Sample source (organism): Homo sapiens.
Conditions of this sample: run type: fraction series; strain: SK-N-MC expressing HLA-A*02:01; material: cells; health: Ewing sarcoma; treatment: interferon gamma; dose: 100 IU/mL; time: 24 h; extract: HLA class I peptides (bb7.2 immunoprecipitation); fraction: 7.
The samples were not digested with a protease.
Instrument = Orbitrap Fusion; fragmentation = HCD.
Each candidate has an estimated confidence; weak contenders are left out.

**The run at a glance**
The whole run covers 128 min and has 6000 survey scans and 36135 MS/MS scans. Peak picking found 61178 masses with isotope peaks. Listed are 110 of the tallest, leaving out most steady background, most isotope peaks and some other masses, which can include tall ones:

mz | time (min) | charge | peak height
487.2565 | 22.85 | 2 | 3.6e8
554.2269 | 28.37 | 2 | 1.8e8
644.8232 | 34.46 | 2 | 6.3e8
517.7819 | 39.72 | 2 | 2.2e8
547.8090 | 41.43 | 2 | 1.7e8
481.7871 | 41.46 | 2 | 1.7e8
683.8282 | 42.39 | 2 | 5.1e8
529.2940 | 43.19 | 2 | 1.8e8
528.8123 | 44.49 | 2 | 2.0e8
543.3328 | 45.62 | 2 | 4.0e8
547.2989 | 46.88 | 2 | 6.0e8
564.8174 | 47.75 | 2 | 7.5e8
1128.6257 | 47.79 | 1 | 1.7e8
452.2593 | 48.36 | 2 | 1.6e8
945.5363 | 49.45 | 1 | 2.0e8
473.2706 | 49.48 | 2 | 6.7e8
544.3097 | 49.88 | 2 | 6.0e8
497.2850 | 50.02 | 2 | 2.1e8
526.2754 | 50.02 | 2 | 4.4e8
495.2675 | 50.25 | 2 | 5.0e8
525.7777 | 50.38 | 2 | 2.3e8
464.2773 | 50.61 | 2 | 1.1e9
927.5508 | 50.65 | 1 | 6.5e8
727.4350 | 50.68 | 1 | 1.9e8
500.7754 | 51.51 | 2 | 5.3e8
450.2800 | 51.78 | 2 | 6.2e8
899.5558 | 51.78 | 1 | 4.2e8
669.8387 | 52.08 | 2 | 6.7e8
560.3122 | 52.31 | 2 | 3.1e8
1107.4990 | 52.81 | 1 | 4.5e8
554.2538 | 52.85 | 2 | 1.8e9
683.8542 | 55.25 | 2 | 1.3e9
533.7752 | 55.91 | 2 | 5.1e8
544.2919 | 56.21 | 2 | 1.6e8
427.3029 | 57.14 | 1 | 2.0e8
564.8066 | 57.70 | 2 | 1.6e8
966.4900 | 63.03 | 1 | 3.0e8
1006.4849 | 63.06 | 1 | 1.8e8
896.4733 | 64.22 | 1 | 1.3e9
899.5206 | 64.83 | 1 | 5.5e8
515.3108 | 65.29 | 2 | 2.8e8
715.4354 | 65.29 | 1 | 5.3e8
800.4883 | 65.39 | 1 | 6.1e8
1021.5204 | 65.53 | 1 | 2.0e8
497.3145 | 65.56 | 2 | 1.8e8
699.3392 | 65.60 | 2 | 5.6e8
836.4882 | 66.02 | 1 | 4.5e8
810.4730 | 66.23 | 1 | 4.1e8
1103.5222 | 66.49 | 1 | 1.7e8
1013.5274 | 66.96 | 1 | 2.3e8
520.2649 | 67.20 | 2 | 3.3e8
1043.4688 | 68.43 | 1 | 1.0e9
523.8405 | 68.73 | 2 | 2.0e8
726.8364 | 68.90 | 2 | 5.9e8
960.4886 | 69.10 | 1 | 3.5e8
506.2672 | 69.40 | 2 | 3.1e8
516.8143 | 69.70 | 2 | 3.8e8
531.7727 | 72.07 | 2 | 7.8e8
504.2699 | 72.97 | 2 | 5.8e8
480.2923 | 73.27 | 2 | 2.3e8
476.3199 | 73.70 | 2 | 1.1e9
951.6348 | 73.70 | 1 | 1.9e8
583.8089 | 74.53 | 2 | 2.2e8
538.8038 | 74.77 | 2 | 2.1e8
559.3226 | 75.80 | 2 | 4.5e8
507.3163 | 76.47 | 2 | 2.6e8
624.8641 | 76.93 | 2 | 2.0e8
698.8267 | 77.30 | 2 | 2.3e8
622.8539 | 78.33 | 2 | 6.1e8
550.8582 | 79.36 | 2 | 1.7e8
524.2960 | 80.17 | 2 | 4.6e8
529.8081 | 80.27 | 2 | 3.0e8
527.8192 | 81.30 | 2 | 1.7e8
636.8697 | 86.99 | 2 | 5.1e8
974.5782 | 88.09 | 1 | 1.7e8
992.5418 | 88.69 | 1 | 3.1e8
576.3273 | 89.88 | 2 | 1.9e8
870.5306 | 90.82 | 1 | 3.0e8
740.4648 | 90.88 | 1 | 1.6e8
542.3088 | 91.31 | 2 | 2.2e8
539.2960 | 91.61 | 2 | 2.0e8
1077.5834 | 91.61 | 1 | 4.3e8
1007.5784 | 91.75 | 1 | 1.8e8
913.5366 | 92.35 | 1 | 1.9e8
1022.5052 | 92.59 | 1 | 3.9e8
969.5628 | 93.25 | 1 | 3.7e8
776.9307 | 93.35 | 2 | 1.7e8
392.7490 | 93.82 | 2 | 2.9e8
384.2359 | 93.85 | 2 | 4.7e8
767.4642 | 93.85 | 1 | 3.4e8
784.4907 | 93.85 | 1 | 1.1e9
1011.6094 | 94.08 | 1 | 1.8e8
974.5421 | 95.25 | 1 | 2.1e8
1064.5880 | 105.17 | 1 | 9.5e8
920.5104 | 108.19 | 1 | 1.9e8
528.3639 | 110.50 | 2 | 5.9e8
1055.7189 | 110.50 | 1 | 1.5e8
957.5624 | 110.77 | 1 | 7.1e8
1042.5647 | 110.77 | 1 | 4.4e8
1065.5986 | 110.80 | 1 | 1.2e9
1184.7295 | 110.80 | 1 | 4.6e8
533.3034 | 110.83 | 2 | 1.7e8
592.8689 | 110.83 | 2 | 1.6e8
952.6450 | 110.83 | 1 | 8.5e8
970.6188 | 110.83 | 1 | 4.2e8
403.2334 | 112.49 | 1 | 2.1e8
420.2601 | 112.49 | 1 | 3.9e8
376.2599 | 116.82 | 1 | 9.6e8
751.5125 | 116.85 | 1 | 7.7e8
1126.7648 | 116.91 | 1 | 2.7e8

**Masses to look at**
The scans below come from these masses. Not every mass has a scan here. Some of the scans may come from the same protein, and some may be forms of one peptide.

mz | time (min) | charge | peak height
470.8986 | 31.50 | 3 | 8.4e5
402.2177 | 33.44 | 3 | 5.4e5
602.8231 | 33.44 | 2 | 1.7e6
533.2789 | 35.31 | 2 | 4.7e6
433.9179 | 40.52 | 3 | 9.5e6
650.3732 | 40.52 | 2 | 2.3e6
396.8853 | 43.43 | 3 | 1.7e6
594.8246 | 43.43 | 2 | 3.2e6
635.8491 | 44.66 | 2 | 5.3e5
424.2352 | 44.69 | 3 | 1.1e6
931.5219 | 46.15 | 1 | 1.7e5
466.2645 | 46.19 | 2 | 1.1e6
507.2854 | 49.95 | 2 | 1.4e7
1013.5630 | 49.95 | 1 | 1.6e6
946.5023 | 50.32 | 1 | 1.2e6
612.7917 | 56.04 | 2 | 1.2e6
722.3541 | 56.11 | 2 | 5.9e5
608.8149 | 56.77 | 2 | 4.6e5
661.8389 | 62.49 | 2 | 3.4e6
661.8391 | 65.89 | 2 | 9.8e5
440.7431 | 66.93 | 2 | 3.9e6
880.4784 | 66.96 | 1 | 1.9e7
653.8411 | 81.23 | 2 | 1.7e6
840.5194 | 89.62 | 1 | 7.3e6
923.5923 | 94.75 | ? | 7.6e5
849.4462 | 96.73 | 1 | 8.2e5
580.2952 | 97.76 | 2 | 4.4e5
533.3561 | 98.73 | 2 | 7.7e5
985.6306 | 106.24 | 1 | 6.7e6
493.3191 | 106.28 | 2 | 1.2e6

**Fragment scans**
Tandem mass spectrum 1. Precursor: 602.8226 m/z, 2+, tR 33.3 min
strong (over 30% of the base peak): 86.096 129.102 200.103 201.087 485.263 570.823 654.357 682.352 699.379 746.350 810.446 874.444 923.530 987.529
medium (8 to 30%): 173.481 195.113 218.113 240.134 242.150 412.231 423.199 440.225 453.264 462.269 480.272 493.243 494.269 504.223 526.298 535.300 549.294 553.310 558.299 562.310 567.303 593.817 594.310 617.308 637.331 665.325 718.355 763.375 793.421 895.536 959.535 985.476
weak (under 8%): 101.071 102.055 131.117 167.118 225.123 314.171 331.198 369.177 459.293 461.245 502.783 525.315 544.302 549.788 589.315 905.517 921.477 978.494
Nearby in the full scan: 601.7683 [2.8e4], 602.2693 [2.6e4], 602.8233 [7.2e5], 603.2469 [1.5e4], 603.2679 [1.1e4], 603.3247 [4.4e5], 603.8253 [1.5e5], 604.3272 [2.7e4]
ID: RM(ox)AELEKLQA
How sure: near certain, 99%
Source protein: E3 ubiquitin-protein ligase BRE1B (RNF40, O75150)
Peak assignments:
* 570.823 = precursor-CH4SO++
* 682.352 = b6-CH4SO
* 746.350 = b6
* 810.446 = b7-CH4SO
* 200.103 = y2-H2O
* 86.096 = imm L/I
* 201.087 = y2-NH3
* 987.529 = b8
* 874.444 = b7
* 485.263 = b8-H2O++
* 923.530 = b8-CH4SO
* 440.225 = b4-CH4SO
* 218.113 = y2
* 617.308 = b5
* 494.269 = b8++
* 504.223 = b4
* 558.299 = b9++
* 553.310 = b5-CH4SO
* 594.310 = precursor-NH3++
* 959.535 = a8
* 549.294 = b9-H2O++
* 718.355 = a6
* 593.817 = precursor-H2O++
* 549.788 = b9-NH3++
* 331.198 = y3
* 459.293 = y4
* 101.071 = imm Q
* 102.055 = imm E
* 314.171 = y3-NH3
* 589.315 = a5

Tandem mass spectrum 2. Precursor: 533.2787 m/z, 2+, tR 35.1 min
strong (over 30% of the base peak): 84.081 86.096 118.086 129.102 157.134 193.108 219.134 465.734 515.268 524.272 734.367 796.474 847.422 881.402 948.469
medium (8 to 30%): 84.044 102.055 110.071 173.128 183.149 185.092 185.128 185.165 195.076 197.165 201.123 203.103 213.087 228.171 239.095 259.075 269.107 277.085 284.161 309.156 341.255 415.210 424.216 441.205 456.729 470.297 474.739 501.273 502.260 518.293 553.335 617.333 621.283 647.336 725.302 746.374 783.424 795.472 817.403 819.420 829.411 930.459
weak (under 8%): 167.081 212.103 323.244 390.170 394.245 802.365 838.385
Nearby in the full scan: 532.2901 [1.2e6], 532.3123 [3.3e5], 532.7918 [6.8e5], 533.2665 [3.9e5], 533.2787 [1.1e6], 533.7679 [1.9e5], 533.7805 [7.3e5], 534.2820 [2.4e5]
ID: KVLEM(ox)ETTV
How sure: near certain, 99%
Source protein: E3 ubiquitin-protein ligase BRE1B (RNF40, O75150)
Peak assignments:
* 948.469 = b8
* 465.734 = b8-H2O++
* 118.086 = y1
* 219.134 = y2
* 84.081 = imm K-NH3
* 847.422 = b7
* 524.272 = precursor-H2O++
* 86.096 = imm L/I
* 930.459 = b8-H2O
* 829.411 = b7-H2O
* 746.374 = b6
* 474.739 = b8++
* 341.255 = b3
* 470.297 = b4
* 277.085 = EM(ox) internal
* 185.092 = TT-H2O internal
* 259.075 = EM(ox)-H2O internal
* 617.333 = b5
* 201.123 = y2-H2O
* 553.335 = b5-CH4SO
* 228.171 = b2
* 84.044 = imm E-H2O
* 102.055 = imm E
* 424.216 = b7++
* 725.302 = y6
* 203.103 = TT internal
* 783.424 = b7-CH4SO
* 415.210 = b7-H2O++
* 838.385 = y7
* 390.170 = LEM(ox) internal
* 323.244 = b3-H2O
Likely interfering peptide: ALM(ox)SETERI (2+, m/z 533.27): b2 185.128, y4 518.293, y5 647.336, y6 734.367, y7 881.402

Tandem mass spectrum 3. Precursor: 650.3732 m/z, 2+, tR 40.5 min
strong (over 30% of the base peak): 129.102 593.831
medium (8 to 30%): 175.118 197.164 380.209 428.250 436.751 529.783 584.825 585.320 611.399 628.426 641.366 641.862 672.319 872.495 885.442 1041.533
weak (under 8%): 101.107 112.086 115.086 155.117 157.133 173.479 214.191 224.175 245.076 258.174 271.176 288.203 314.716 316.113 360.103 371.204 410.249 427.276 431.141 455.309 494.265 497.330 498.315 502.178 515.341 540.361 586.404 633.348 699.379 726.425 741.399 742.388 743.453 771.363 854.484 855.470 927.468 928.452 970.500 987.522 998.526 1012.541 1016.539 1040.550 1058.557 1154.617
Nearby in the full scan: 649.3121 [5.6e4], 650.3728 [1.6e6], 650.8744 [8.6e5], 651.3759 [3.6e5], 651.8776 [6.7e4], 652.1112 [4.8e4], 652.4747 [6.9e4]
ID: KIADEDALRRI
How sure: very likely, 95%
Source protein: E3 ubiquitin-protein ligase BRE1B (RNF40, O75150)
Peak assignments:
* 641.862 = precursor-NH3++
* 1041.533 = y9-NH3
* 628.426 = y5
* 436.751 = y7++
* 641.366 = precursor-H2O++
* 672.319 = b6
* 584.825 = b10++
* 611.399 = y5-NH3
* 529.783 = y9++
* 872.495 = y7
* 428.250 = b4
* 288.203 = y2
* 1058.557 = y9
* 855.470 = y7-NH3
* 431.141 = ADED internal
* 314.716 = y5++
* 1154.617 = y10-NH3
* 726.425 = y6-NH3
* 214.191 = a2
* 427.276 = y3-NH3
* 101.107 = a1
* 497.330 = ALRR internal
* 224.175 = b2-H2O
* 1040.550 = y9-H2O
* 854.484 = y7-H2O
* 360.103 = DED internal
* 540.361 = y4-NH3
* 271.176 = y2-NH3
* 970.500 = y8-NH3
* 494.265 = y8++
* 1012.541 = b9
* 112.086 = imm R-NH3
* 245.076 = DE internal
* 743.453 = y6
* 987.522 = y8
* 316.113 = ADE internal

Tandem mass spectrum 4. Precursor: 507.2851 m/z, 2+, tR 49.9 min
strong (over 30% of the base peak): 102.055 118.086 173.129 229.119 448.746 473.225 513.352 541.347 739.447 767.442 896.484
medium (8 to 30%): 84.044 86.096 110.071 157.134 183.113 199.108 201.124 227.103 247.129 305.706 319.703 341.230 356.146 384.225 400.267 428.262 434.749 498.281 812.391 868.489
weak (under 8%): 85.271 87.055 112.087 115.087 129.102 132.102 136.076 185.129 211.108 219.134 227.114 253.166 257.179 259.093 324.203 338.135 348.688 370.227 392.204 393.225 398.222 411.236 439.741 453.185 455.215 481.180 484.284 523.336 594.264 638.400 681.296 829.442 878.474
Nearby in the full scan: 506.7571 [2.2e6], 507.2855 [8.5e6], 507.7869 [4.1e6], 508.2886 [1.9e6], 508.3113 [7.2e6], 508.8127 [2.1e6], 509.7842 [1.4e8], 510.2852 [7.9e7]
ID: ALRSLPEEV
How sure: near certain, 99%
Source protein: E3 ubiquitin-protein ligase BRE1B (RNF40, O75150)
Peak assignments:
* 767.442 = b7
* 541.347 = b5
* 448.746 = b8++
* 896.484 = b8
* 118.086 = y1
* 229.119 = y2-H2O
* 513.352 = a5
* 739.447 = a7
* 473.225 = y4
* 173.129 = SL-CO internal
* 102.055 = imm E
* 86.096 = imm L/I
* 183.113 = SL-H2O internal
* 84.044 = imm E-H2O
* 227.103 = PE internal
* 498.281 = precursor-H2O++
* 428.262 = b4
* 868.489 = a8
* 341.230 = b3
* 356.146 = PEE internal
* 247.129 = y2
* 319.703 = b6++
* 199.108 = PE-CO internal
* 157.134 = a2
* 400.267 = a4
* 201.124 = SL internal
* 384.225 = b7++
* 439.741 = b8-H2O++
* 185.129 = b2
* 455.215 = y4-H2O
* 411.236 = b4-NH3
* 638.400 = b6
* 829.442 = y7
* 324.203 = b3-NH3
* 112.087 = imm R-NH3
* 338.135 = PEE-H2O internal
* 523.336 = b5-H2O
* 259.093 = EE internal
* 878.474 = b8-H2O

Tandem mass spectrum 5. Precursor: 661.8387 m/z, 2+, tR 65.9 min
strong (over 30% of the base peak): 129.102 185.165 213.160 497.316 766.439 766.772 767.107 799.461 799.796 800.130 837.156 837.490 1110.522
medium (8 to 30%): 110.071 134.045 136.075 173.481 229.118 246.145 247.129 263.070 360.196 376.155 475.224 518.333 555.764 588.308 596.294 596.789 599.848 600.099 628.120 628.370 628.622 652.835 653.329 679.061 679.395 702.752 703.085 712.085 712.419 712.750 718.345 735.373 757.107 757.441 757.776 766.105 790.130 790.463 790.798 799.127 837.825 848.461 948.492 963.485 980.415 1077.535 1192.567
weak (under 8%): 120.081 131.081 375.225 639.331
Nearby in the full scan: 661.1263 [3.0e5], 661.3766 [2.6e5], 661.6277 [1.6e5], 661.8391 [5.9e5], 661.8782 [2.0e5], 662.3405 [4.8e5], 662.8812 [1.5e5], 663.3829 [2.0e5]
ID: VIM(ox)DLKTMENL
How sure: near certain, 99%
Source protein: Interferon-induced protein 44 (IFI44, Q8TCB0)
Peak assignments:
* 185.165 = a2
* 1110.522 = y9
* 213.160 = b2
* 653.329 = precursor-NH3++
* 1077.535 = b9
* 596.294 = b10++
* 376.155 = IM(ox)D internal
* 735.373 = y6
* 246.145 = y2
* 963.485 = y8
* 588.308 = b5
* 652.835 = precursor-H2O++
* 555.764 = y9++
* 475.224 = b4
* 229.118 = y2-NH3
* 718.345 = y6-NH3
* 360.196 = b3
* 848.461 = y7
* 948.492 = b8

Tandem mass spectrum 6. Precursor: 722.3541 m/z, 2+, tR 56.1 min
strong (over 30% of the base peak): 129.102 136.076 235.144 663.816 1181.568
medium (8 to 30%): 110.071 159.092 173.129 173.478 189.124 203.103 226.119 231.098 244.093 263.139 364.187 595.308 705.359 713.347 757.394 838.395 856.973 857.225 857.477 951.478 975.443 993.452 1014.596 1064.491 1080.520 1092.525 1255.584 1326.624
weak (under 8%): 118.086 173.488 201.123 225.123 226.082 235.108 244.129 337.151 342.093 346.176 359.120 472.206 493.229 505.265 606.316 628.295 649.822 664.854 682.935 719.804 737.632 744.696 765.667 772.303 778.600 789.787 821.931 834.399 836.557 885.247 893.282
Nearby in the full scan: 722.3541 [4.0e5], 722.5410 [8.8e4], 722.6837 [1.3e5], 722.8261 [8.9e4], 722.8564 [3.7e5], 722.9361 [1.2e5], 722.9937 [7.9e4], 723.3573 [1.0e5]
ID: YVTEIDQDKYAV
How sure: near certain, 99%
Source protein: Filamin-A (FLNA, P21333)
Peak assignments:
* 136.076 = imm Y
* 235.144 = a2
* 663.816 = b11++
* 1181.568 = y10
* 263.139 = b2
* 231.098 = TE internal
* 838.395 = y7
* 1255.584 = b10
* 189.124 = y2
* 173.129 = VT-CO internal
* 203.103 = TE-CO internal
* 951.478 = y8
* 713.347 = precursor-H2O++
* 1080.520 = y9
* 244.093 = DQ internal
* 1326.624 = b11
* 705.359 = y6-H2O
* 1092.525 = b9
* 364.187 = b3
* 595.308 = y5
* 628.295 = b10++
* 118.086 = y1
* 606.316 = b5
* 359.120 = DQD internal
* 346.176 = b3-H2O
* 472.206 = IDQD internal
* 201.123 = VT internal
* 493.229 = b4
* 235.108 = YA internal
* 244.129 = DK internal

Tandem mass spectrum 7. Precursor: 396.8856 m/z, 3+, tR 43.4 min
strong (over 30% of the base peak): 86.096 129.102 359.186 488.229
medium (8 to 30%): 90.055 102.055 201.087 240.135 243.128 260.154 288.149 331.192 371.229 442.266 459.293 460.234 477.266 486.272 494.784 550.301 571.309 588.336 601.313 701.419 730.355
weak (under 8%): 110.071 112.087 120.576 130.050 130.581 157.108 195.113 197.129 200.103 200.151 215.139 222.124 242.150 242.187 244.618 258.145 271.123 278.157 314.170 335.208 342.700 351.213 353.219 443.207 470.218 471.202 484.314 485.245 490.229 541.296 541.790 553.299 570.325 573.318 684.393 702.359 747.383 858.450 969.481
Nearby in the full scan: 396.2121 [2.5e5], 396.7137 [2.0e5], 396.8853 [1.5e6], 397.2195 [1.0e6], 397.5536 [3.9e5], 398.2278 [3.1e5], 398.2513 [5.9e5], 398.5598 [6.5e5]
Compared with scan 1, this peptide measures about 16.00 Da lighter. Recurring here: scan 1's y4. Moved by the same mass, divided by the ion's charge: that scan's b4 to 488.229, b5 to 601.313, b6 to 730.355, b7 to 858.450, b8++ to 486.272.
ID: RMAELEKLQA
How sure: near certain, 99%
Source protein: E3 ubiquitin-protein ligase BRE1B (RNF40, O75150)
Peak assignments:
* 488.229 = b4
* 359.186 = b3
* 86.096 = imm L/I
* 460.234 = a4
* 588.336 = y5
* 571.309 = y5-NH3
* 102.055 = imm E
* 288.149 = b2
* 601.313 = b5
* 240.135 = EK-H2O internal
* 730.355 = b6
* 201.087 = y2-NH3
* 486.272 = b8++
* 550.301 = b9++
* 477.266 = b8-H2O++
* 371.229 = LEK internal
* 459.293 = y4
* 90.055 = y1
* 260.154 = a2
* 442.266 = y4-NH3
* 701.419 = y6
* 684.393 = y6-NH3
* 353.219 = LEK-H2O internal
* 314.170 = y3-NH3
* 200.103 = y2-H2O
* 573.318 = a5
* 271.123 = b2-NH3
* 342.700 = y6-NH3++
* 112.087 = imm R-NH3
* 351.213 = y6++
* 858.450 = b7
* 702.359 = a6
* 471.202 = b4-NH3
* 484.314 = LEKL internal
* 570.325 = y5-H2O
* 258.145 = EK internal
* 541.790 = b9-NH3++
* 470.218 = b4-H2O
* 242.150 = LQ internal
* 244.618 = b4++
* 242.187 = KL internal
* 541.296 = b9-H2O++

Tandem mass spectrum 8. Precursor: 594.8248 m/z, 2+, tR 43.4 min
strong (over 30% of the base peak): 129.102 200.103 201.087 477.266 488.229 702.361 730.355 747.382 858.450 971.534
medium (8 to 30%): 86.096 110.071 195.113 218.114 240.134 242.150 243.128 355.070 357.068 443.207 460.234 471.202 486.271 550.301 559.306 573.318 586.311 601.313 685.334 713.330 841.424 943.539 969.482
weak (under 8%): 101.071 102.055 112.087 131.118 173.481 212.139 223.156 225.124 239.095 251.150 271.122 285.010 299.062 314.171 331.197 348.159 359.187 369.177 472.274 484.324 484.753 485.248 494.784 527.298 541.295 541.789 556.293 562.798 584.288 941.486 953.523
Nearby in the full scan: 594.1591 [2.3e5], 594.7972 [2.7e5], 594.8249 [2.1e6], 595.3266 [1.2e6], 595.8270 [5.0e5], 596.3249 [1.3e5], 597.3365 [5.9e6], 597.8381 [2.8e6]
Same neutral mass as scan 7, at another charge and at about the same time. Shared peaks include that scan's b3, b4, b5, b6, b7, b8++ and b9++.
ID: RMAELEKLQA
How sure: near certain, 99%
Source protein: E3 ubiquitin-protein ligase BRE1B (RNF40, O75150)
Peak assignments:
* 730.355 = b6
* 858.450 = b7
* 488.229 = b4
* 702.361 = a6
* 200.103 = y2-H2O
* 971.534 = b8
* 201.087 = y2-NH3
* 477.266 = b8-H2O++
* 86.096 = imm L/I
* 486.271 = b8++
* 943.539 = a8
* 601.313 = b5
* 218.114 = y2
* 471.202 = b4-NH3
* 550.301 = b9++
* 841.424 = b7-NH3
* 573.318 = a5
* 586.311 = precursor-NH3++
* 242.150 = LQ internal
* 460.234 = a4
* 713.330 = b6-NH3
* 953.523 = b8-H2O
* 584.288 = b5-NH3
* 102.055 = imm E
* 331.197 = y3
* 541.789 = b9-NH3++
* 541.295 = b9-H2O++
* 359.187 = b3
* 314.171 = y3-NH3
* 271.122 = b2-NH3
* 101.071 = imm Q
* 112.087 = imm R-NH3

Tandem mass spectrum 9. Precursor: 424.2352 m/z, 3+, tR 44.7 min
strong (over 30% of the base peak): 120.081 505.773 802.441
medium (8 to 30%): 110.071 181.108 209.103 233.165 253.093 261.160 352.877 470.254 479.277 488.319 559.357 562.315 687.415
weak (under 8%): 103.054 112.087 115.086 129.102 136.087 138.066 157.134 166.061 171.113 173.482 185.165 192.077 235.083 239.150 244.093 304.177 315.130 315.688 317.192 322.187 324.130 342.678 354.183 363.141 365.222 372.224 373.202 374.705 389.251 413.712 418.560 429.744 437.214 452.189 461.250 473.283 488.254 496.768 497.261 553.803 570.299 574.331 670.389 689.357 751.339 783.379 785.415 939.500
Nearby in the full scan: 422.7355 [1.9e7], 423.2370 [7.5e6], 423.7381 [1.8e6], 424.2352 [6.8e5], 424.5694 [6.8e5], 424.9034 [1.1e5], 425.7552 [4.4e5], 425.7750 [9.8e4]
ID: FLAHDQAVRTL
How sure: near certain, 99%
Source protein: General transcription factor 3C polypeptide 2 (GTF3C2, Q8WUA4)
Peak assignments:
* 120.081 = imm F
* 505.773 = y9++
* 802.441 = y7
* 562.315 = y10++
* 110.071 = imm H
* 233.165 = a2
* 687.415 = y6
* 470.254 = y8++
* 209.103 = AH internal
* 559.357 = y5
* 488.319 = y4
* 181.108 = AH-CO internal
* 253.093 = HD internal
* 261.160 = b2
* 670.389 = y6-NH3
* 389.251 = y3
* 244.093 = DQ internal
* 315.130 = DQA internal
* 418.560 = precursor-NH3+++
* 324.130 = AHD internal
* 497.261 = y9-NH3++
* 939.500 = y8
* 452.189 = AHDQ internal
* 322.187 = LAH internal
* 785.415 = y7-NH3
* 553.803 = y10-NH3++
* 372.224 = y3-NH3
* 437.214 = LAHD internal
* 496.768 = y9-H2O++
* 171.113 = AV internal
* 570.299 = b10++
* 112.087 = imm R-NH3
* 461.250 = y8-H2O++
* 783.379 = b7

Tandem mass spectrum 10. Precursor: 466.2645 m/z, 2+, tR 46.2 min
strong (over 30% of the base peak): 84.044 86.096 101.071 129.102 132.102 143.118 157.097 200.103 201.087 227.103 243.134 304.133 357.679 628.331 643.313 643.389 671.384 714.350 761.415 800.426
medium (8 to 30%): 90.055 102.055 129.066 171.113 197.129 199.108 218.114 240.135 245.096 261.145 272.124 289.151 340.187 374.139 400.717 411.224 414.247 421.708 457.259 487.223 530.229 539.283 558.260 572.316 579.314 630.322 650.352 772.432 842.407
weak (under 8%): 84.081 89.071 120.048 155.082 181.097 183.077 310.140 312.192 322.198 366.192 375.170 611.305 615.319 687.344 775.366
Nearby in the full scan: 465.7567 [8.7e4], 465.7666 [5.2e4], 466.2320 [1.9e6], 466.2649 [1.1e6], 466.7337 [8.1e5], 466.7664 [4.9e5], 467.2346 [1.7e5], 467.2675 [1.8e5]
ID: GLSRTGVEL
How sure: near certain, 99%
Source protein: Filamin-A (FLNA, P21333)
Peak assignments:
* 86.096 = imm L/I
* 800.426 = b8
* 84.044 = imm E-H2O
* 671.384 = b7
* 132.102 = y1
* 143.118 = a2
* 761.415 = y7
* 243.134 = y2-H2O
* 643.389 = a7
* 400.717 = b8++
* 102.055 = imm E
* 457.259 = precursor-H2O++
* 772.432 = a8
* 171.113 = b2
* 572.316 = b6
* 261.145 = y2
* 414.247 = b4
* 240.135 = b3-H2O
Likely interfering peptide: GVM(ox)PEIAQA (2+, m/z 466.23): y1 90.055, b2 157.097, y2 218.114, y3 289.151, b3 304.133, b5 530.229, y6 628.331, b6 643.313, b7 714.350, y7 775.366, b8 842.407

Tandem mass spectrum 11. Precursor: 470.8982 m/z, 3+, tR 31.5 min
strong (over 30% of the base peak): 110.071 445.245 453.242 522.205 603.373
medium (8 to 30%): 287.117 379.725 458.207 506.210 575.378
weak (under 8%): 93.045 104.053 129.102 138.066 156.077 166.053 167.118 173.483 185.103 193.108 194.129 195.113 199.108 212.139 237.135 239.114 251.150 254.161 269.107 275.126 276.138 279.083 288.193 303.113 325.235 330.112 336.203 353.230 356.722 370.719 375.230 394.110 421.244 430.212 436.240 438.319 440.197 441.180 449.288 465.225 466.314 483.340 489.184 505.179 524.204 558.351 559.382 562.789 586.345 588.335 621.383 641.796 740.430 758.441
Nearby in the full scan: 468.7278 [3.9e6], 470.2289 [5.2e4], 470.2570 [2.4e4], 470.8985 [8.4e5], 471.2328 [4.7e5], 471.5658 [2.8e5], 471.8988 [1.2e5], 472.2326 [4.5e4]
ID: KM(ox)MDPRVLHHM
How sure: likely, 80%
Close rivals: KMM(ox)DPRVLHHM (long shot, 5%)
Source protein: Signal recognition particle subunit SRP54 (SRP54, P61011)
Peak assignments, assuming the first:
* 445.245 = y7++
* 522.205 = b4
* 110.071 = imm H
* 603.373 = PRVLH internal
* 287.117 = y2
* 458.207 = b4-CH4SO
* 254.161 = PR internal
* 466.314 = PRVL internal
* 394.110 = M(ox)MD internal
* 505.179 = b4-NH3
* 212.139 = b2-CH4SO
* 353.230 = PRV internal
* 641.796 = y10++
* 269.107 = y2-H2O
* 279.083 = M(ox)M internal
* 104.053 = imm M
* 740.430 = PRVLHH internal
* 562.789 = b9++
* 465.225 = precursor-NH3+++
* 275.126 = HH internal
* 276.138 = b2
* 251.150 = LH internal

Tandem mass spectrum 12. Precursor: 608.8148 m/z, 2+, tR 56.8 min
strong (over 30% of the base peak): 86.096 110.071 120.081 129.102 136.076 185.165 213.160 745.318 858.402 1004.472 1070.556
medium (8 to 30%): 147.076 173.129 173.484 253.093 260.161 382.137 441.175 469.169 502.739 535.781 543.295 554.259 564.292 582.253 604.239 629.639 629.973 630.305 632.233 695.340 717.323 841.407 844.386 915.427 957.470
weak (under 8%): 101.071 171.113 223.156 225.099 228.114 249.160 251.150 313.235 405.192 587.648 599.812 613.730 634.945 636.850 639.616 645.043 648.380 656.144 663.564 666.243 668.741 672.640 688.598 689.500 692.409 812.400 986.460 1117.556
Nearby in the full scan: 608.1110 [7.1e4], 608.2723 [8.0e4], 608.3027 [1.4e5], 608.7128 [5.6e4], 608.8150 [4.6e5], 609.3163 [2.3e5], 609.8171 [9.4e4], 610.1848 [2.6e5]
ID: VIYSEDHIIGA
How sure: near certain, 98%
Source protein: Interferon-induced protein 44 (IFI44, Q8TCB0)
Peak assignments:
* 1004.472 = y9
* 185.165 = a2
* 86.096 = imm L/I
* 213.160 = b2
* 110.071 = imm H
* 1070.556 = b9
* 136.076 = imm Y
* 147.076 = y2
* 841.407 = y8
* 957.470 = b8
* 502.739 = y9++
* 535.781 = b9++
* 469.169 = SEDH internal
* 564.292 = b10++
* 844.386 = b7
* 382.137 = EDH internal
* 253.093 = DH internal
* 260.161 = y3
* 1117.556 = y10
* 986.460 = y9-H2O
* 223.156 = HI-CO internal
* 225.099 = DH-CO internal
* 599.812 = precursor-H2O++
* 251.150 = HI internal
* 171.113 = IG internal

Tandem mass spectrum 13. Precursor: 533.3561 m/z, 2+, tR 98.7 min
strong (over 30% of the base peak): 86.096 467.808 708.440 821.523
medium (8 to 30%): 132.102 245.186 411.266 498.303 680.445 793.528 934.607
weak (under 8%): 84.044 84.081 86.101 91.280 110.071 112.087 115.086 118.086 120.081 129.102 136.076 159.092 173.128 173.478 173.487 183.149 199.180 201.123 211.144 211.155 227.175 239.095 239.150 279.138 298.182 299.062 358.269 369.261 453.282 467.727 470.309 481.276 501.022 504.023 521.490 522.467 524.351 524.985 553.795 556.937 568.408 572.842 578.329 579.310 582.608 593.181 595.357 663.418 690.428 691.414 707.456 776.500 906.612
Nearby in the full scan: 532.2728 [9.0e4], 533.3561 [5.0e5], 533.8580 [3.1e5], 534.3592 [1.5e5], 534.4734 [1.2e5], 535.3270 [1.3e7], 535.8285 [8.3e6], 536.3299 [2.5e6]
ID: RVLEPLLLL
How sure: near certain, 98%
Source protein: Protein DOP1A (DOP1A, Q5JWR5)
Peak assignments:
* 821.523 = b7
* 86.096 = imm L/I
* 708.440 = b6
* 467.808 = b8++
* 245.186 = y2
* 793.528 = a7
* 680.445 = a6
* 498.303 = b4
* 411.266 = b7++
* 934.607 = b8
* 132.102 = y1
* 595.357 = b5
* 524.351 = precursor-H2O++
* 481.276 = b4-NH3
* 227.175 = y2-H2O
* 906.612 = a8
* 470.309 = a4
* 568.408 = y5
* 84.044 = imm E-H2O
* 578.329 = b5-NH3
* 369.261 = b3
* 239.150 = b2-NH3
* 691.414 = b6-NH3
* 183.149 = PL-CO internal
* 298.182 = b5++
* 358.269 = y3
* 112.087 = imm R-NH3
* 211.144 = PL internal
* 690.428 = b6-H2O

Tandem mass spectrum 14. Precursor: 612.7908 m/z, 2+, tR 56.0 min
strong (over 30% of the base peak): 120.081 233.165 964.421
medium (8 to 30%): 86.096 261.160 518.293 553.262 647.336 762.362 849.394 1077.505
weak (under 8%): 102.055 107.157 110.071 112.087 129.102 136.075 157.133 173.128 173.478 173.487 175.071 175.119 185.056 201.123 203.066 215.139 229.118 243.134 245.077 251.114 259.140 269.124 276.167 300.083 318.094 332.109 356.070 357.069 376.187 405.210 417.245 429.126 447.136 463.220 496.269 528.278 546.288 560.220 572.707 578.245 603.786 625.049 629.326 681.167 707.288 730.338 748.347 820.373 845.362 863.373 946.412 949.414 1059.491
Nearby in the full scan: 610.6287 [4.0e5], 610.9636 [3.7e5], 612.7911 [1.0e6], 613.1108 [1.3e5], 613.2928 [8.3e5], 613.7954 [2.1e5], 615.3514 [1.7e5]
ID: FLDSDELERT
How sure: near certain, 99%
Source protein: RNA-binding protein 39 (RBM39, Q14498)
Peak assignments:
* 964.421 = y8
* 120.081 = imm F
* 233.165 = a2
* 849.394 = y7
* 261.160 = b2
* 86.096 = imm L/I
* 647.336 = y5
* 1077.505 = y9
* 762.362 = y6
* 553.262 = b9++
* 518.293 = y4
* 276.167 = y2
* 603.786 = precursor-H2O++
* 376.187 = b3
* 405.210 = y3
* 946.412 = y8-H2O
* 447.136 = DSDE internal
* 300.083 = DSD-H2O internal
* 203.066 = DS internal
* 245.077 = DE internal
* 332.109 = SDE internal
* 318.094 = DSD internal
* 229.118 = LD internal
* 243.134 = EL internal
* 949.414 = b8
* 820.373 = b7
* 629.326 = y5-H2O
* 259.140 = y2-NH3
* 215.139 = EL-CO internal
* 185.056 = DS-H2O internal
* 102.055 = y1-H2O
* 463.220 = b4
* 1059.491 = y9-H2O
* 707.288 = b6
* 112.087 = imm R-NH3
* 175.071 = DS-CO internal
* 578.245 = b5
* 528.278 = ELER internal
* 201.123 = LD-CO internal

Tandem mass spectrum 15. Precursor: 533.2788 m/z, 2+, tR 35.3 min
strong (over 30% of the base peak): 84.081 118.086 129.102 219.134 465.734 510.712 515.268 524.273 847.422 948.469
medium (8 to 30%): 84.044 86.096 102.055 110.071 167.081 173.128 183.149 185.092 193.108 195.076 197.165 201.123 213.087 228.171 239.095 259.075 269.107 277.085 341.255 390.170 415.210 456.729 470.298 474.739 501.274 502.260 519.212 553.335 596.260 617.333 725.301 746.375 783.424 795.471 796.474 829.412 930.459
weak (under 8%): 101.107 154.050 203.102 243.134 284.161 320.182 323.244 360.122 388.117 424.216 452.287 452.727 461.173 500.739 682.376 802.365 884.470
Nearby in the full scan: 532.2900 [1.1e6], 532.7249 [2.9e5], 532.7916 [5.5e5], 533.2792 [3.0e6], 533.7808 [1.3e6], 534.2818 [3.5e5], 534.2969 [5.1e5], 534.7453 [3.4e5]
The same precursor as scan 2 and at about the same time. The peaks in common include scan 2's b6, b7, b7++, b8, b8++, y1, y2 and y6.
ID: KVLEM(ox)ETTV
How sure: near certain, 99%
Source protein: E3 ubiquitin-protein ligase BRE1B (RNF40, O75150)
Peak assignments:
* 948.469 = b8
* 465.734 = b8-H2O++
* 118.086 = y1
* 84.081 = imm K-NH3
* 219.134 = y2
* 847.422 = b7
* 524.273 = precursor-H2O++
* 746.375 = b6
* 930.459 = b8-H2O
* 341.255 = b3
* 474.739 = b8++
* 470.298 = b4
* 829.412 = b7-H2O
* 86.096 = imm L/I
* 277.085 = EM(ox) internal
* 185.092 = TT-H2O internal
* 617.333 = b5
* 259.075 = EM(ox)-H2O internal
* 553.335 = b5-CH4SO
* 201.123 = y2-H2O
* 102.055 = imm E
* 725.301 = y6
* 228.171 = b2
* 415.210 = b7-H2O++
* 84.044 = imm E-H2O
* 596.260 = y5
* 783.424 = b7-CH4SO
* 519.212 = LEM(ox)E internal
* 390.170 = LEM(ox) internal
* 203.102 = TT internal
* 424.216 = b7++
* 884.470 = b8-CH4SO
* 243.134 = LE internal
* 320.182 = y3
* 101.107 = a1
* 682.376 = b6-CH4SO
* 323.244 = b3-H2O
* 452.287 = b4-H2O

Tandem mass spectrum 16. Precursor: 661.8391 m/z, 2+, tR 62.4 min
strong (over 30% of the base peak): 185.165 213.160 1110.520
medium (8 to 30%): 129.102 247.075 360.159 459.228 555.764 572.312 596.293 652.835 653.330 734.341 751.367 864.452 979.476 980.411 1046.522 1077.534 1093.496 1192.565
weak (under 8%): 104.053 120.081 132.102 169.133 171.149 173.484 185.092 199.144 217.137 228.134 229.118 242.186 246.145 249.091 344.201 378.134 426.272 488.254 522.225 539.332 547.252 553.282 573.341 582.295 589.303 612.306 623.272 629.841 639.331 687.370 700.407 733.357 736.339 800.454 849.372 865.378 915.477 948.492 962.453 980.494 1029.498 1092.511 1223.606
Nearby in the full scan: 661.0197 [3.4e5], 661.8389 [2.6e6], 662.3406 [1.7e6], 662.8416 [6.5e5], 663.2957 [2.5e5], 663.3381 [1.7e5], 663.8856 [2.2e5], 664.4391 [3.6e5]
Same precursor as scan 5, but 3 min earlier. A modification may sit on another residue here, which would move the fragments between the two sites. Shared peaks include scan 5's b2, b8, b9, b10++, y2, y9 and y9++.
ID: VIMDLKTM(ox)ENL
How sure: near certain, 99%
Source protein: Interferon-induced protein 44 (IFI44, Q8TCB0)
Peak assignments:
* 185.165 = a2
* 1110.520 = y9
* 213.160 = b2
* 653.330 = precursor-NH3++
* 979.476 = y8
* 751.367 = y6
* 555.764 = y9++
* 596.293 = b10++
* 864.452 = y7
* 1046.522 = y9-CH4SO
* 652.835 = precursor-H2O++
* 247.075 = MD internal
* 572.312 = b5
* 1093.496 = y9-NH3
* 360.159 = IMD internal
* 459.228 = b4
* 734.341 = y6-NH3
* 1077.534 = b9
* 246.145 = y2
* 623.272 = y5
* 249.091 = TM(ox) internal
* 228.134 = y2-H2O
* 104.053 = imm M
* 242.186 = LK internal
* 344.201 = b3
* 800.454 = y7-CH4SO
* 948.492 = b8
* 612.306 = y10++
* 1092.511 = y9-H2O
* 229.118 = y2-NH3
* 687.370 = y6-CH4SO
* 378.134 = TM(ox)E internal
* 915.477 = y8-CH4SO
* 629.841 = precursor-CH4SO++
* 700.407 = b6
* 132.102 = y1
* 733.357 = y6-H2O
* 547.252 = y9-NH3++
* 488.254 = MDLK internal
* 1223.606 = y10
* 962.453 = y8-NH3
* 522.225 = y4

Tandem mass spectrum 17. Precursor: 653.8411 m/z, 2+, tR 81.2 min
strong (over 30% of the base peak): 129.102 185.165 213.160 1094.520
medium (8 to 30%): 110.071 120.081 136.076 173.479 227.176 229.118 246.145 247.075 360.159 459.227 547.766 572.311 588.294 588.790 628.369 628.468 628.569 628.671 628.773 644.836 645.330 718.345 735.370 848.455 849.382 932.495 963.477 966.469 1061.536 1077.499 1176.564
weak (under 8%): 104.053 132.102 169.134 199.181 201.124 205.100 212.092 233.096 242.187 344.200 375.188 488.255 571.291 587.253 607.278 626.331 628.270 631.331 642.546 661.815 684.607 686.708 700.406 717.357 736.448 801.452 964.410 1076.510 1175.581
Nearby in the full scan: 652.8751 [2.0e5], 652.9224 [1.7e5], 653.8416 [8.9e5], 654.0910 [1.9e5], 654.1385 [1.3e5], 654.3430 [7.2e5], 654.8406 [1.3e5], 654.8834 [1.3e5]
Against scan 5, the neutral mass is about 16.00 Da lighter. The peaks in common include scan 5's b2, y2, y6, y7 and y8. Shifted by that mass: scan 5's b3 to 344.200, b4 to 459.227, b5 to 572.311, b8 to 932.495, b9 to 1061.536.
ID: VIMDLKTMENL
How sure: near certain, 99%
Source protein: Interferon-induced protein 44 (IFI44, Q8TCB0)
Peak assignments:
* 185.165 = a2
* 1094.520 = y9
* 213.160 = b2
* 963.477 = y8
* 1061.536 = b9
* 848.455 = y7
* 645.330 = precursor-NH3++
* 735.370 = y6
* 588.294 = b10++
* 246.145 = y2
* 547.766 = y9++
* 247.075 = MD internal
* 572.311 = b5
* 459.227 = b4
* 718.345 = y6-NH3
* 229.118 = y2-NH3
* 1077.499 = y9-NH3
* 360.159 = IMD internal
* 932.495 = b8
* 644.836 = precursor-H2O++
* 132.102 = y1
* 242.187 = LK internal
* 607.278 = y5
* 104.053 = imm M
* 1175.581 = b10
* 375.188 = y3
* 1076.510 = y9-H2O
* 801.452 = b7
* 488.255 = MDLK internal
* 233.096 = TM internal
* 717.357 = y6-H2O
* 344.200 = b3
* 700.406 = b6
* 205.100 = TM-CO internal

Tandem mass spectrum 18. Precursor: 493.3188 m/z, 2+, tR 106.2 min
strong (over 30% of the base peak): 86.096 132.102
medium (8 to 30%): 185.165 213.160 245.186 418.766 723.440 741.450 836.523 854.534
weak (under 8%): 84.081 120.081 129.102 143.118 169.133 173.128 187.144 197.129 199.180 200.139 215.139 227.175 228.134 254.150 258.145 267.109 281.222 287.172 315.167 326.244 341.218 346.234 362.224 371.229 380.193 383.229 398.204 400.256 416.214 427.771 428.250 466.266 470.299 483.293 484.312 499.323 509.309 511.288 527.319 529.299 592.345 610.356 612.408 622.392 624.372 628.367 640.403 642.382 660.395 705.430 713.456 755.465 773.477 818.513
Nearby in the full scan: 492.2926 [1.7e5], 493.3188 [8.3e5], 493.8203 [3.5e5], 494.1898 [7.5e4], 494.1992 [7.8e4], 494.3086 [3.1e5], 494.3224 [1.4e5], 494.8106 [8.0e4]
ID: VLLGSGLTIL
How sure: near certain, 99%
Source protein: Mitochondrial carrier homolog 2 (MTCH2, Q9Y6C9)
Peak assignments:
* 86.096 = imm L/I
* 132.102 = y1
* 723.440 = b8-H2O
* 185.165 = a2
* 741.450 = b8
* 836.523 = b9-H2O
* 213.160 = b2
* 854.534 = b9
* 245.186 = y2
* 187.144 = LT-CO internal
* 640.403 = b7
* 215.139 = LT internal
* 773.477 = y8
* 527.319 = b6
* 484.312 = precursor-H2O++
* 315.167 = LGSG internal
* 346.234 = y3
* 509.309 = b6-H2O
* 371.229 = LLGS internal
* 612.408 = a7
* 326.244 = b3
* 642.382 = y7-H2O
* 660.395 = y7
* 227.175 = y2-H2O
* 197.129 = LT-H2O internal
* 755.465 = y8-H2O
* 622.392 = b7-H2O
* 713.456 = a8
* 499.323 = a6
* 470.299 = b5
* 258.145 = LGS internal

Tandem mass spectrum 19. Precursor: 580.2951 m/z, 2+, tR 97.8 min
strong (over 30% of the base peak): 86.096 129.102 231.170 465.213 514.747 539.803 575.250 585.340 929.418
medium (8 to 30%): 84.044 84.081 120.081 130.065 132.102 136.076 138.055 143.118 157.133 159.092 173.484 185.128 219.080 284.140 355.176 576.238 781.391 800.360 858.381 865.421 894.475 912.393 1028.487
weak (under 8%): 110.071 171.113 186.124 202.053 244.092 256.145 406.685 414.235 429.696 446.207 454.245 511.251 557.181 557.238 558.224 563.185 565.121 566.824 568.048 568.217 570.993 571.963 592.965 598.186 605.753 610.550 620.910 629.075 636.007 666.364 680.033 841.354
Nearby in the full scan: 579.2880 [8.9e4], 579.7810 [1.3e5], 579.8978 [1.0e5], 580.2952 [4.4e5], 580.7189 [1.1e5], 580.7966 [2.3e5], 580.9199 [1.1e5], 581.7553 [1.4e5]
ID: AM(ox)LNEPWAVL
How sure: near certain, 99%
Source protein: E3 ubiquitin-protein ligase RNF31 (RNF31, Q96EP0)
Peak assignments:
* 929.418 = b8
* 575.250 = b5
* 86.096 = imm L/I
* 585.340 = y5
* 231.170 = y2
* 159.092 = imm W
* 858.381 = b7
* 132.102 = y1
* 1028.487 = b9
* 355.176 = PWA internal
* 912.393 = b8-NH3
* 219.080 = b2
* 865.421 = b8-CH4SO
* 84.044 = imm E-H2O
* 454.245 = PWAV internal
* 841.354 = b7-NH3
* 511.251 = b5-CH4SO
* 558.224 = b5-NH3
* 446.207 = b4
* 557.238 = b5-H2O

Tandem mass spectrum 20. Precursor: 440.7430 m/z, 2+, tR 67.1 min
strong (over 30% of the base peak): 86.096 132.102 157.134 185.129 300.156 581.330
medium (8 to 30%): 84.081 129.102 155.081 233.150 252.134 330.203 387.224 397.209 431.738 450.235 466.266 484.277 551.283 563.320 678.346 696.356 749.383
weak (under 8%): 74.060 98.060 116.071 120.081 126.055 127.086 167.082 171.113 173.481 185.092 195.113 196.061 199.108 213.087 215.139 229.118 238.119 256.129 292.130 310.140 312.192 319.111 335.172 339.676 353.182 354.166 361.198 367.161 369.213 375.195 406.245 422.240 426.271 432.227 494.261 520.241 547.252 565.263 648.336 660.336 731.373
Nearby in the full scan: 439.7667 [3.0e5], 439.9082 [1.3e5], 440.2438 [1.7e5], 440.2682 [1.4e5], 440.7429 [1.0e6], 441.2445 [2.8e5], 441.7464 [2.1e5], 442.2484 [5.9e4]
ID: ALDPPGPTL
How sure: near certain, 99%
Source protein: Zinc finger CCCH domain-containing protein 7B (ZC3H7B, Q9UGR2)
Peak assignments:
* 86.096 = imm L/I
* 157.134 = a2
* 581.330 = y6
* 185.129 = b2
* 300.156 = b3
* 132.102 = y1
* 484.277 = y5
* 563.320 = y6-H2O
* 749.383 = b8
* 551.283 = b6
* 678.346 = y7-H2O
* 696.356 = y7
* 252.134 = PPG internal
* 330.203 = y3
* 466.266 = y5-H2O
* 450.235 = PPGPT internal
* 155.081 = PG internal
* 233.150 = y2
* 431.738 = precursor-H2O++
* 387.224 = y4
* 397.209 = b4
* 229.118 = LD internal
* 432.227 = precursor-NH3++
* 185.092 = DP-CO internal
* 215.139 = y2-H2O
* 494.261 = b5
* 171.113 = PT-CO internal
* 648.336 = b7
* 213.087 = DP internal
* 199.108 = PT internal
* 369.213 = y4-H2O
* 312.192 = y3-H2O
* 127.086 = PG-CO internal
* 367.161 = DPPG internal
* 256.129 = GPT internal
* 353.182 = PGPT internal
* 731.373 = b8-H2O
* 195.113 = PP internal
* 74.060 = imm T
* 238.119 = GPT-H2O internal
* 310.140 = DPP internal

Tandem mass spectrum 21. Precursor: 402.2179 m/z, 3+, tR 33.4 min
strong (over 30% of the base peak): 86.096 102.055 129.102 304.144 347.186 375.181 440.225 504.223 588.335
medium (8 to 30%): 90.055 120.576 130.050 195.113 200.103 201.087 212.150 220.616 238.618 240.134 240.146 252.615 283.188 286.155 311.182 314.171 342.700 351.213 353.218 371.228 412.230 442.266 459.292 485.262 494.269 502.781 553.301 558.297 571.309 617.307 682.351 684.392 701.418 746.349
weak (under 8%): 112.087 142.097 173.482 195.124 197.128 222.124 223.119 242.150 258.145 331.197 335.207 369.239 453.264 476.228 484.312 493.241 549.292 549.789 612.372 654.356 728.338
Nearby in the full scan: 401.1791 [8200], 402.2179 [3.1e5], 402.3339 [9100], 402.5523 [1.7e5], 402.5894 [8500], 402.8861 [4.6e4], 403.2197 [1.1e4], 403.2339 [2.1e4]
The same neutral mass as scan 1, in a different charge state and at about the same time. Shared peaks include scan 1's b4, b5, b6, b8++, b9++, y3 and y4.
ID: RM(ox)AELEKLQA
How sure: near certain, 99%
Source protein: E3 ubiquitin-protein ligase BRE1B (RNF40, O75150)
Peak assignments:
* 504.223 = b4
* 375.181 = b3
* 86.096 = imm L/I
* 588.335 = y5
* 347.186 = a3
* 102.055 = imm E
* 440.225 = b4-CH4SO
* 304.144 = b2
* 252.615 = b4++
* 571.309 = y5-NH3
* 701.418 = y6
* 240.134 = EK-H2O internal
* 617.307 = b5
* 201.087 = y2-NH3
* 558.297 = b9++
* 286.155 = y5-NH3++
* 684.392 = y6-NH3
* 459.292 = y4
* 494.269 = b8++
* 90.055 = y1
* 311.182 = b3-CH4SO
* 371.228 = LEK internal
* 240.146 = b2-CH4SO
* 746.349 = b6
* 442.266 = y4-NH3
* 485.262 = b8-H2O++
* 353.218 = LEK-H2O internal
* 314.171 = y3-NH3
* 682.351 = b6-CH4SO
* 351.213 = y6++
* 200.103 = y2-H2O
* 342.700 = y6-NH3++
* 484.312 = LEKL internal
* 112.087 = imm R-NH3
* 549.789 = b9-NH3++
* 549.292 = b9-H2O++
* 476.228 = a4
* 258.145 = EK internal
* 242.150 = LQ internal
* 331.197 = y3
* 728.338 = b6-H2O

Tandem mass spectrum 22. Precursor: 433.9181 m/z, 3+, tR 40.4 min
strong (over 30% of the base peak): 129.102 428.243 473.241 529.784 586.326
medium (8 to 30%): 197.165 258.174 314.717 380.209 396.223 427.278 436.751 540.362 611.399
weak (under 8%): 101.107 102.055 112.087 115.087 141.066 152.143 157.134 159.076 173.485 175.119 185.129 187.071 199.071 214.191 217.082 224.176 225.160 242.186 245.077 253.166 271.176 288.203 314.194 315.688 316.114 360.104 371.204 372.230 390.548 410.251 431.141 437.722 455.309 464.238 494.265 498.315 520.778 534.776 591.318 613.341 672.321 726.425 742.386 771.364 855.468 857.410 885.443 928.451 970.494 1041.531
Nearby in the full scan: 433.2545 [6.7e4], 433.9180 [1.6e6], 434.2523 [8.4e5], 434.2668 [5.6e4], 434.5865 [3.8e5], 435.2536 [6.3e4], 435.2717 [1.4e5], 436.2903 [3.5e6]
The same neutral mass as scan 3, in a different charge state and at about the same time. Shared peaks include scan 3's b6, y2, y5++, y7++, y8++ and y9++.
ID: KIADEDALRRI
How sure: near certain, 99%
Source protein: E3 ubiquitin-protein ligase BRE1B (RNF40, O75150)
Peak assignments:
* 529.784 = y9++
* 586.326 = y10++
* 314.717 = y5++
* 436.751 = y7++
* 427.278 = y3-NH3
* 611.399 = y5-NH3
* 540.362 = y4-NH3
* 157.134 = IA-CO internal
* 726.425 = y6-NH3
* 372.230 = y6++
* 970.494 = y8-NH3
* 187.071 = AD internal
* 494.265 = y8++
* 288.203 = y2
* 245.077 = DE internal
* 855.468 = y7-NH3
* 672.321 = b6
* 159.076 = AD-CO internal
* 185.129 = IA internal
* 360.104 = DED internal
* 102.055 = imm E
* 217.082 = DE-CO internal
* 1041.531 = y9-NH3
* 431.141 = ADED internal
* 112.087 = imm R-NH3
* 224.176 = b2-H2O
* 316.114 = ADE internal
* 101.107 = a1
* 225.160 = b2-NH3
* 242.186 = b2
* 214.191 = a2
* 520.778 = y9-H2O++
* 271.176 = y2-NH3

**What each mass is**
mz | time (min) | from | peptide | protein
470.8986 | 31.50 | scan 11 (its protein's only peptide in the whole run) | KM(ox)MDPRVLHHM (site uncertain) | SRP54 (rests on one peptide)
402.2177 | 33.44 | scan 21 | RM(ox)AELEKLQA | RNF40
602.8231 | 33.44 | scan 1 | RM(ox)AELEKLQA | RNF40
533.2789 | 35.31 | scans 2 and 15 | KVLEM(ox)ETTV | RNF40
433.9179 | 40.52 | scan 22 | KIADEDALRRI | RNF40
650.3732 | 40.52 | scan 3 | KIADEDALRRI | RNF40
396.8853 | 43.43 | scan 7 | RMAELEKLQA | RNF40
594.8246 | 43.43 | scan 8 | RMAELEKLQA | RNF40
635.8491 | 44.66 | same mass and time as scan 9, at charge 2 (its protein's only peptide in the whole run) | FLAHDQAVRTL | GTF3C2 (rests on one peptide)
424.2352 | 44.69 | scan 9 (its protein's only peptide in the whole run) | FLAHDQAVRTL | GTF3C2 (rests on one peptide)
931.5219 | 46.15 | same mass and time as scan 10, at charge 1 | GLSRTGVEL | FLNA
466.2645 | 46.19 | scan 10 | GLSRTGVEL | FLNA
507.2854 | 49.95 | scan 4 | ALRSLPEEV | RNF40
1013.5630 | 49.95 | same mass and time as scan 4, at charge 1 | ALRSLPEEV | RNF40
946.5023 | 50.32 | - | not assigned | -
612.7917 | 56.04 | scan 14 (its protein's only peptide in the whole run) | FLDSDELERT | RBM39 (rests on one peptide)
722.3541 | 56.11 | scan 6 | YVTEIDQDKYAV | FLNA
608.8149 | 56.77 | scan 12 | VIYSEDHIIGA | IFI44
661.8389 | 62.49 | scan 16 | VIMDLKTM(ox)ENL | IFI44
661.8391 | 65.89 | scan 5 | VIM(ox)DLKTMENL | IFI44
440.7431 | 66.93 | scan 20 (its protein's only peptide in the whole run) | ALDPPGPTL | ZC3H7B (rests on one peptide)
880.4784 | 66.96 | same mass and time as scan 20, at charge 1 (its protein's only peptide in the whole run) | ALDPPGPTL | ZC3H7B (rests on one peptide)
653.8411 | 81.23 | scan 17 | VIMDLKTMENL | IFI44
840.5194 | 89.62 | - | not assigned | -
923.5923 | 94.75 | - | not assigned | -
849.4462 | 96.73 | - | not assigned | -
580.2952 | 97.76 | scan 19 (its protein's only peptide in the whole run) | AM(ox)LNEPWAVL | RNF31 (rests on one peptide)
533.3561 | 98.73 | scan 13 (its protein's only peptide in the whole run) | RVLEPLLLL | DOP1A (rests on one peptide)
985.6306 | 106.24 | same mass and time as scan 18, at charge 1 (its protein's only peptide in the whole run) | VLLGSGLTIL | MTCH2 (rests on one peptide)
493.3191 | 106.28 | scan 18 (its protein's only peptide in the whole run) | VLLGSGLTIL | MTCH2 (rests on one peptide)

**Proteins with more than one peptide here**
- Scans 1, 2, 3, 4, 7, 8, 15, 21 and 22: 4 peptides of E3 ubiquitin-protein ligase BRE1B (RNF40, O75150). These scans cover residues 271-279, 349-358, 373-381 and 720-730 of its 1001 residues.
- Scans 5, 12, 16 and 17: 2 peptides of Interferon-induced protein 44 (IFI44, Q8TCB0). These scans cover residues 53-63 and 123-133 of its 444 residues.
- Scans 6 and 10: 2 peptides of Filamin-A (FLNA, P21333). These scans cover residues 881-889 and 2379-2390 of its 2647 residues.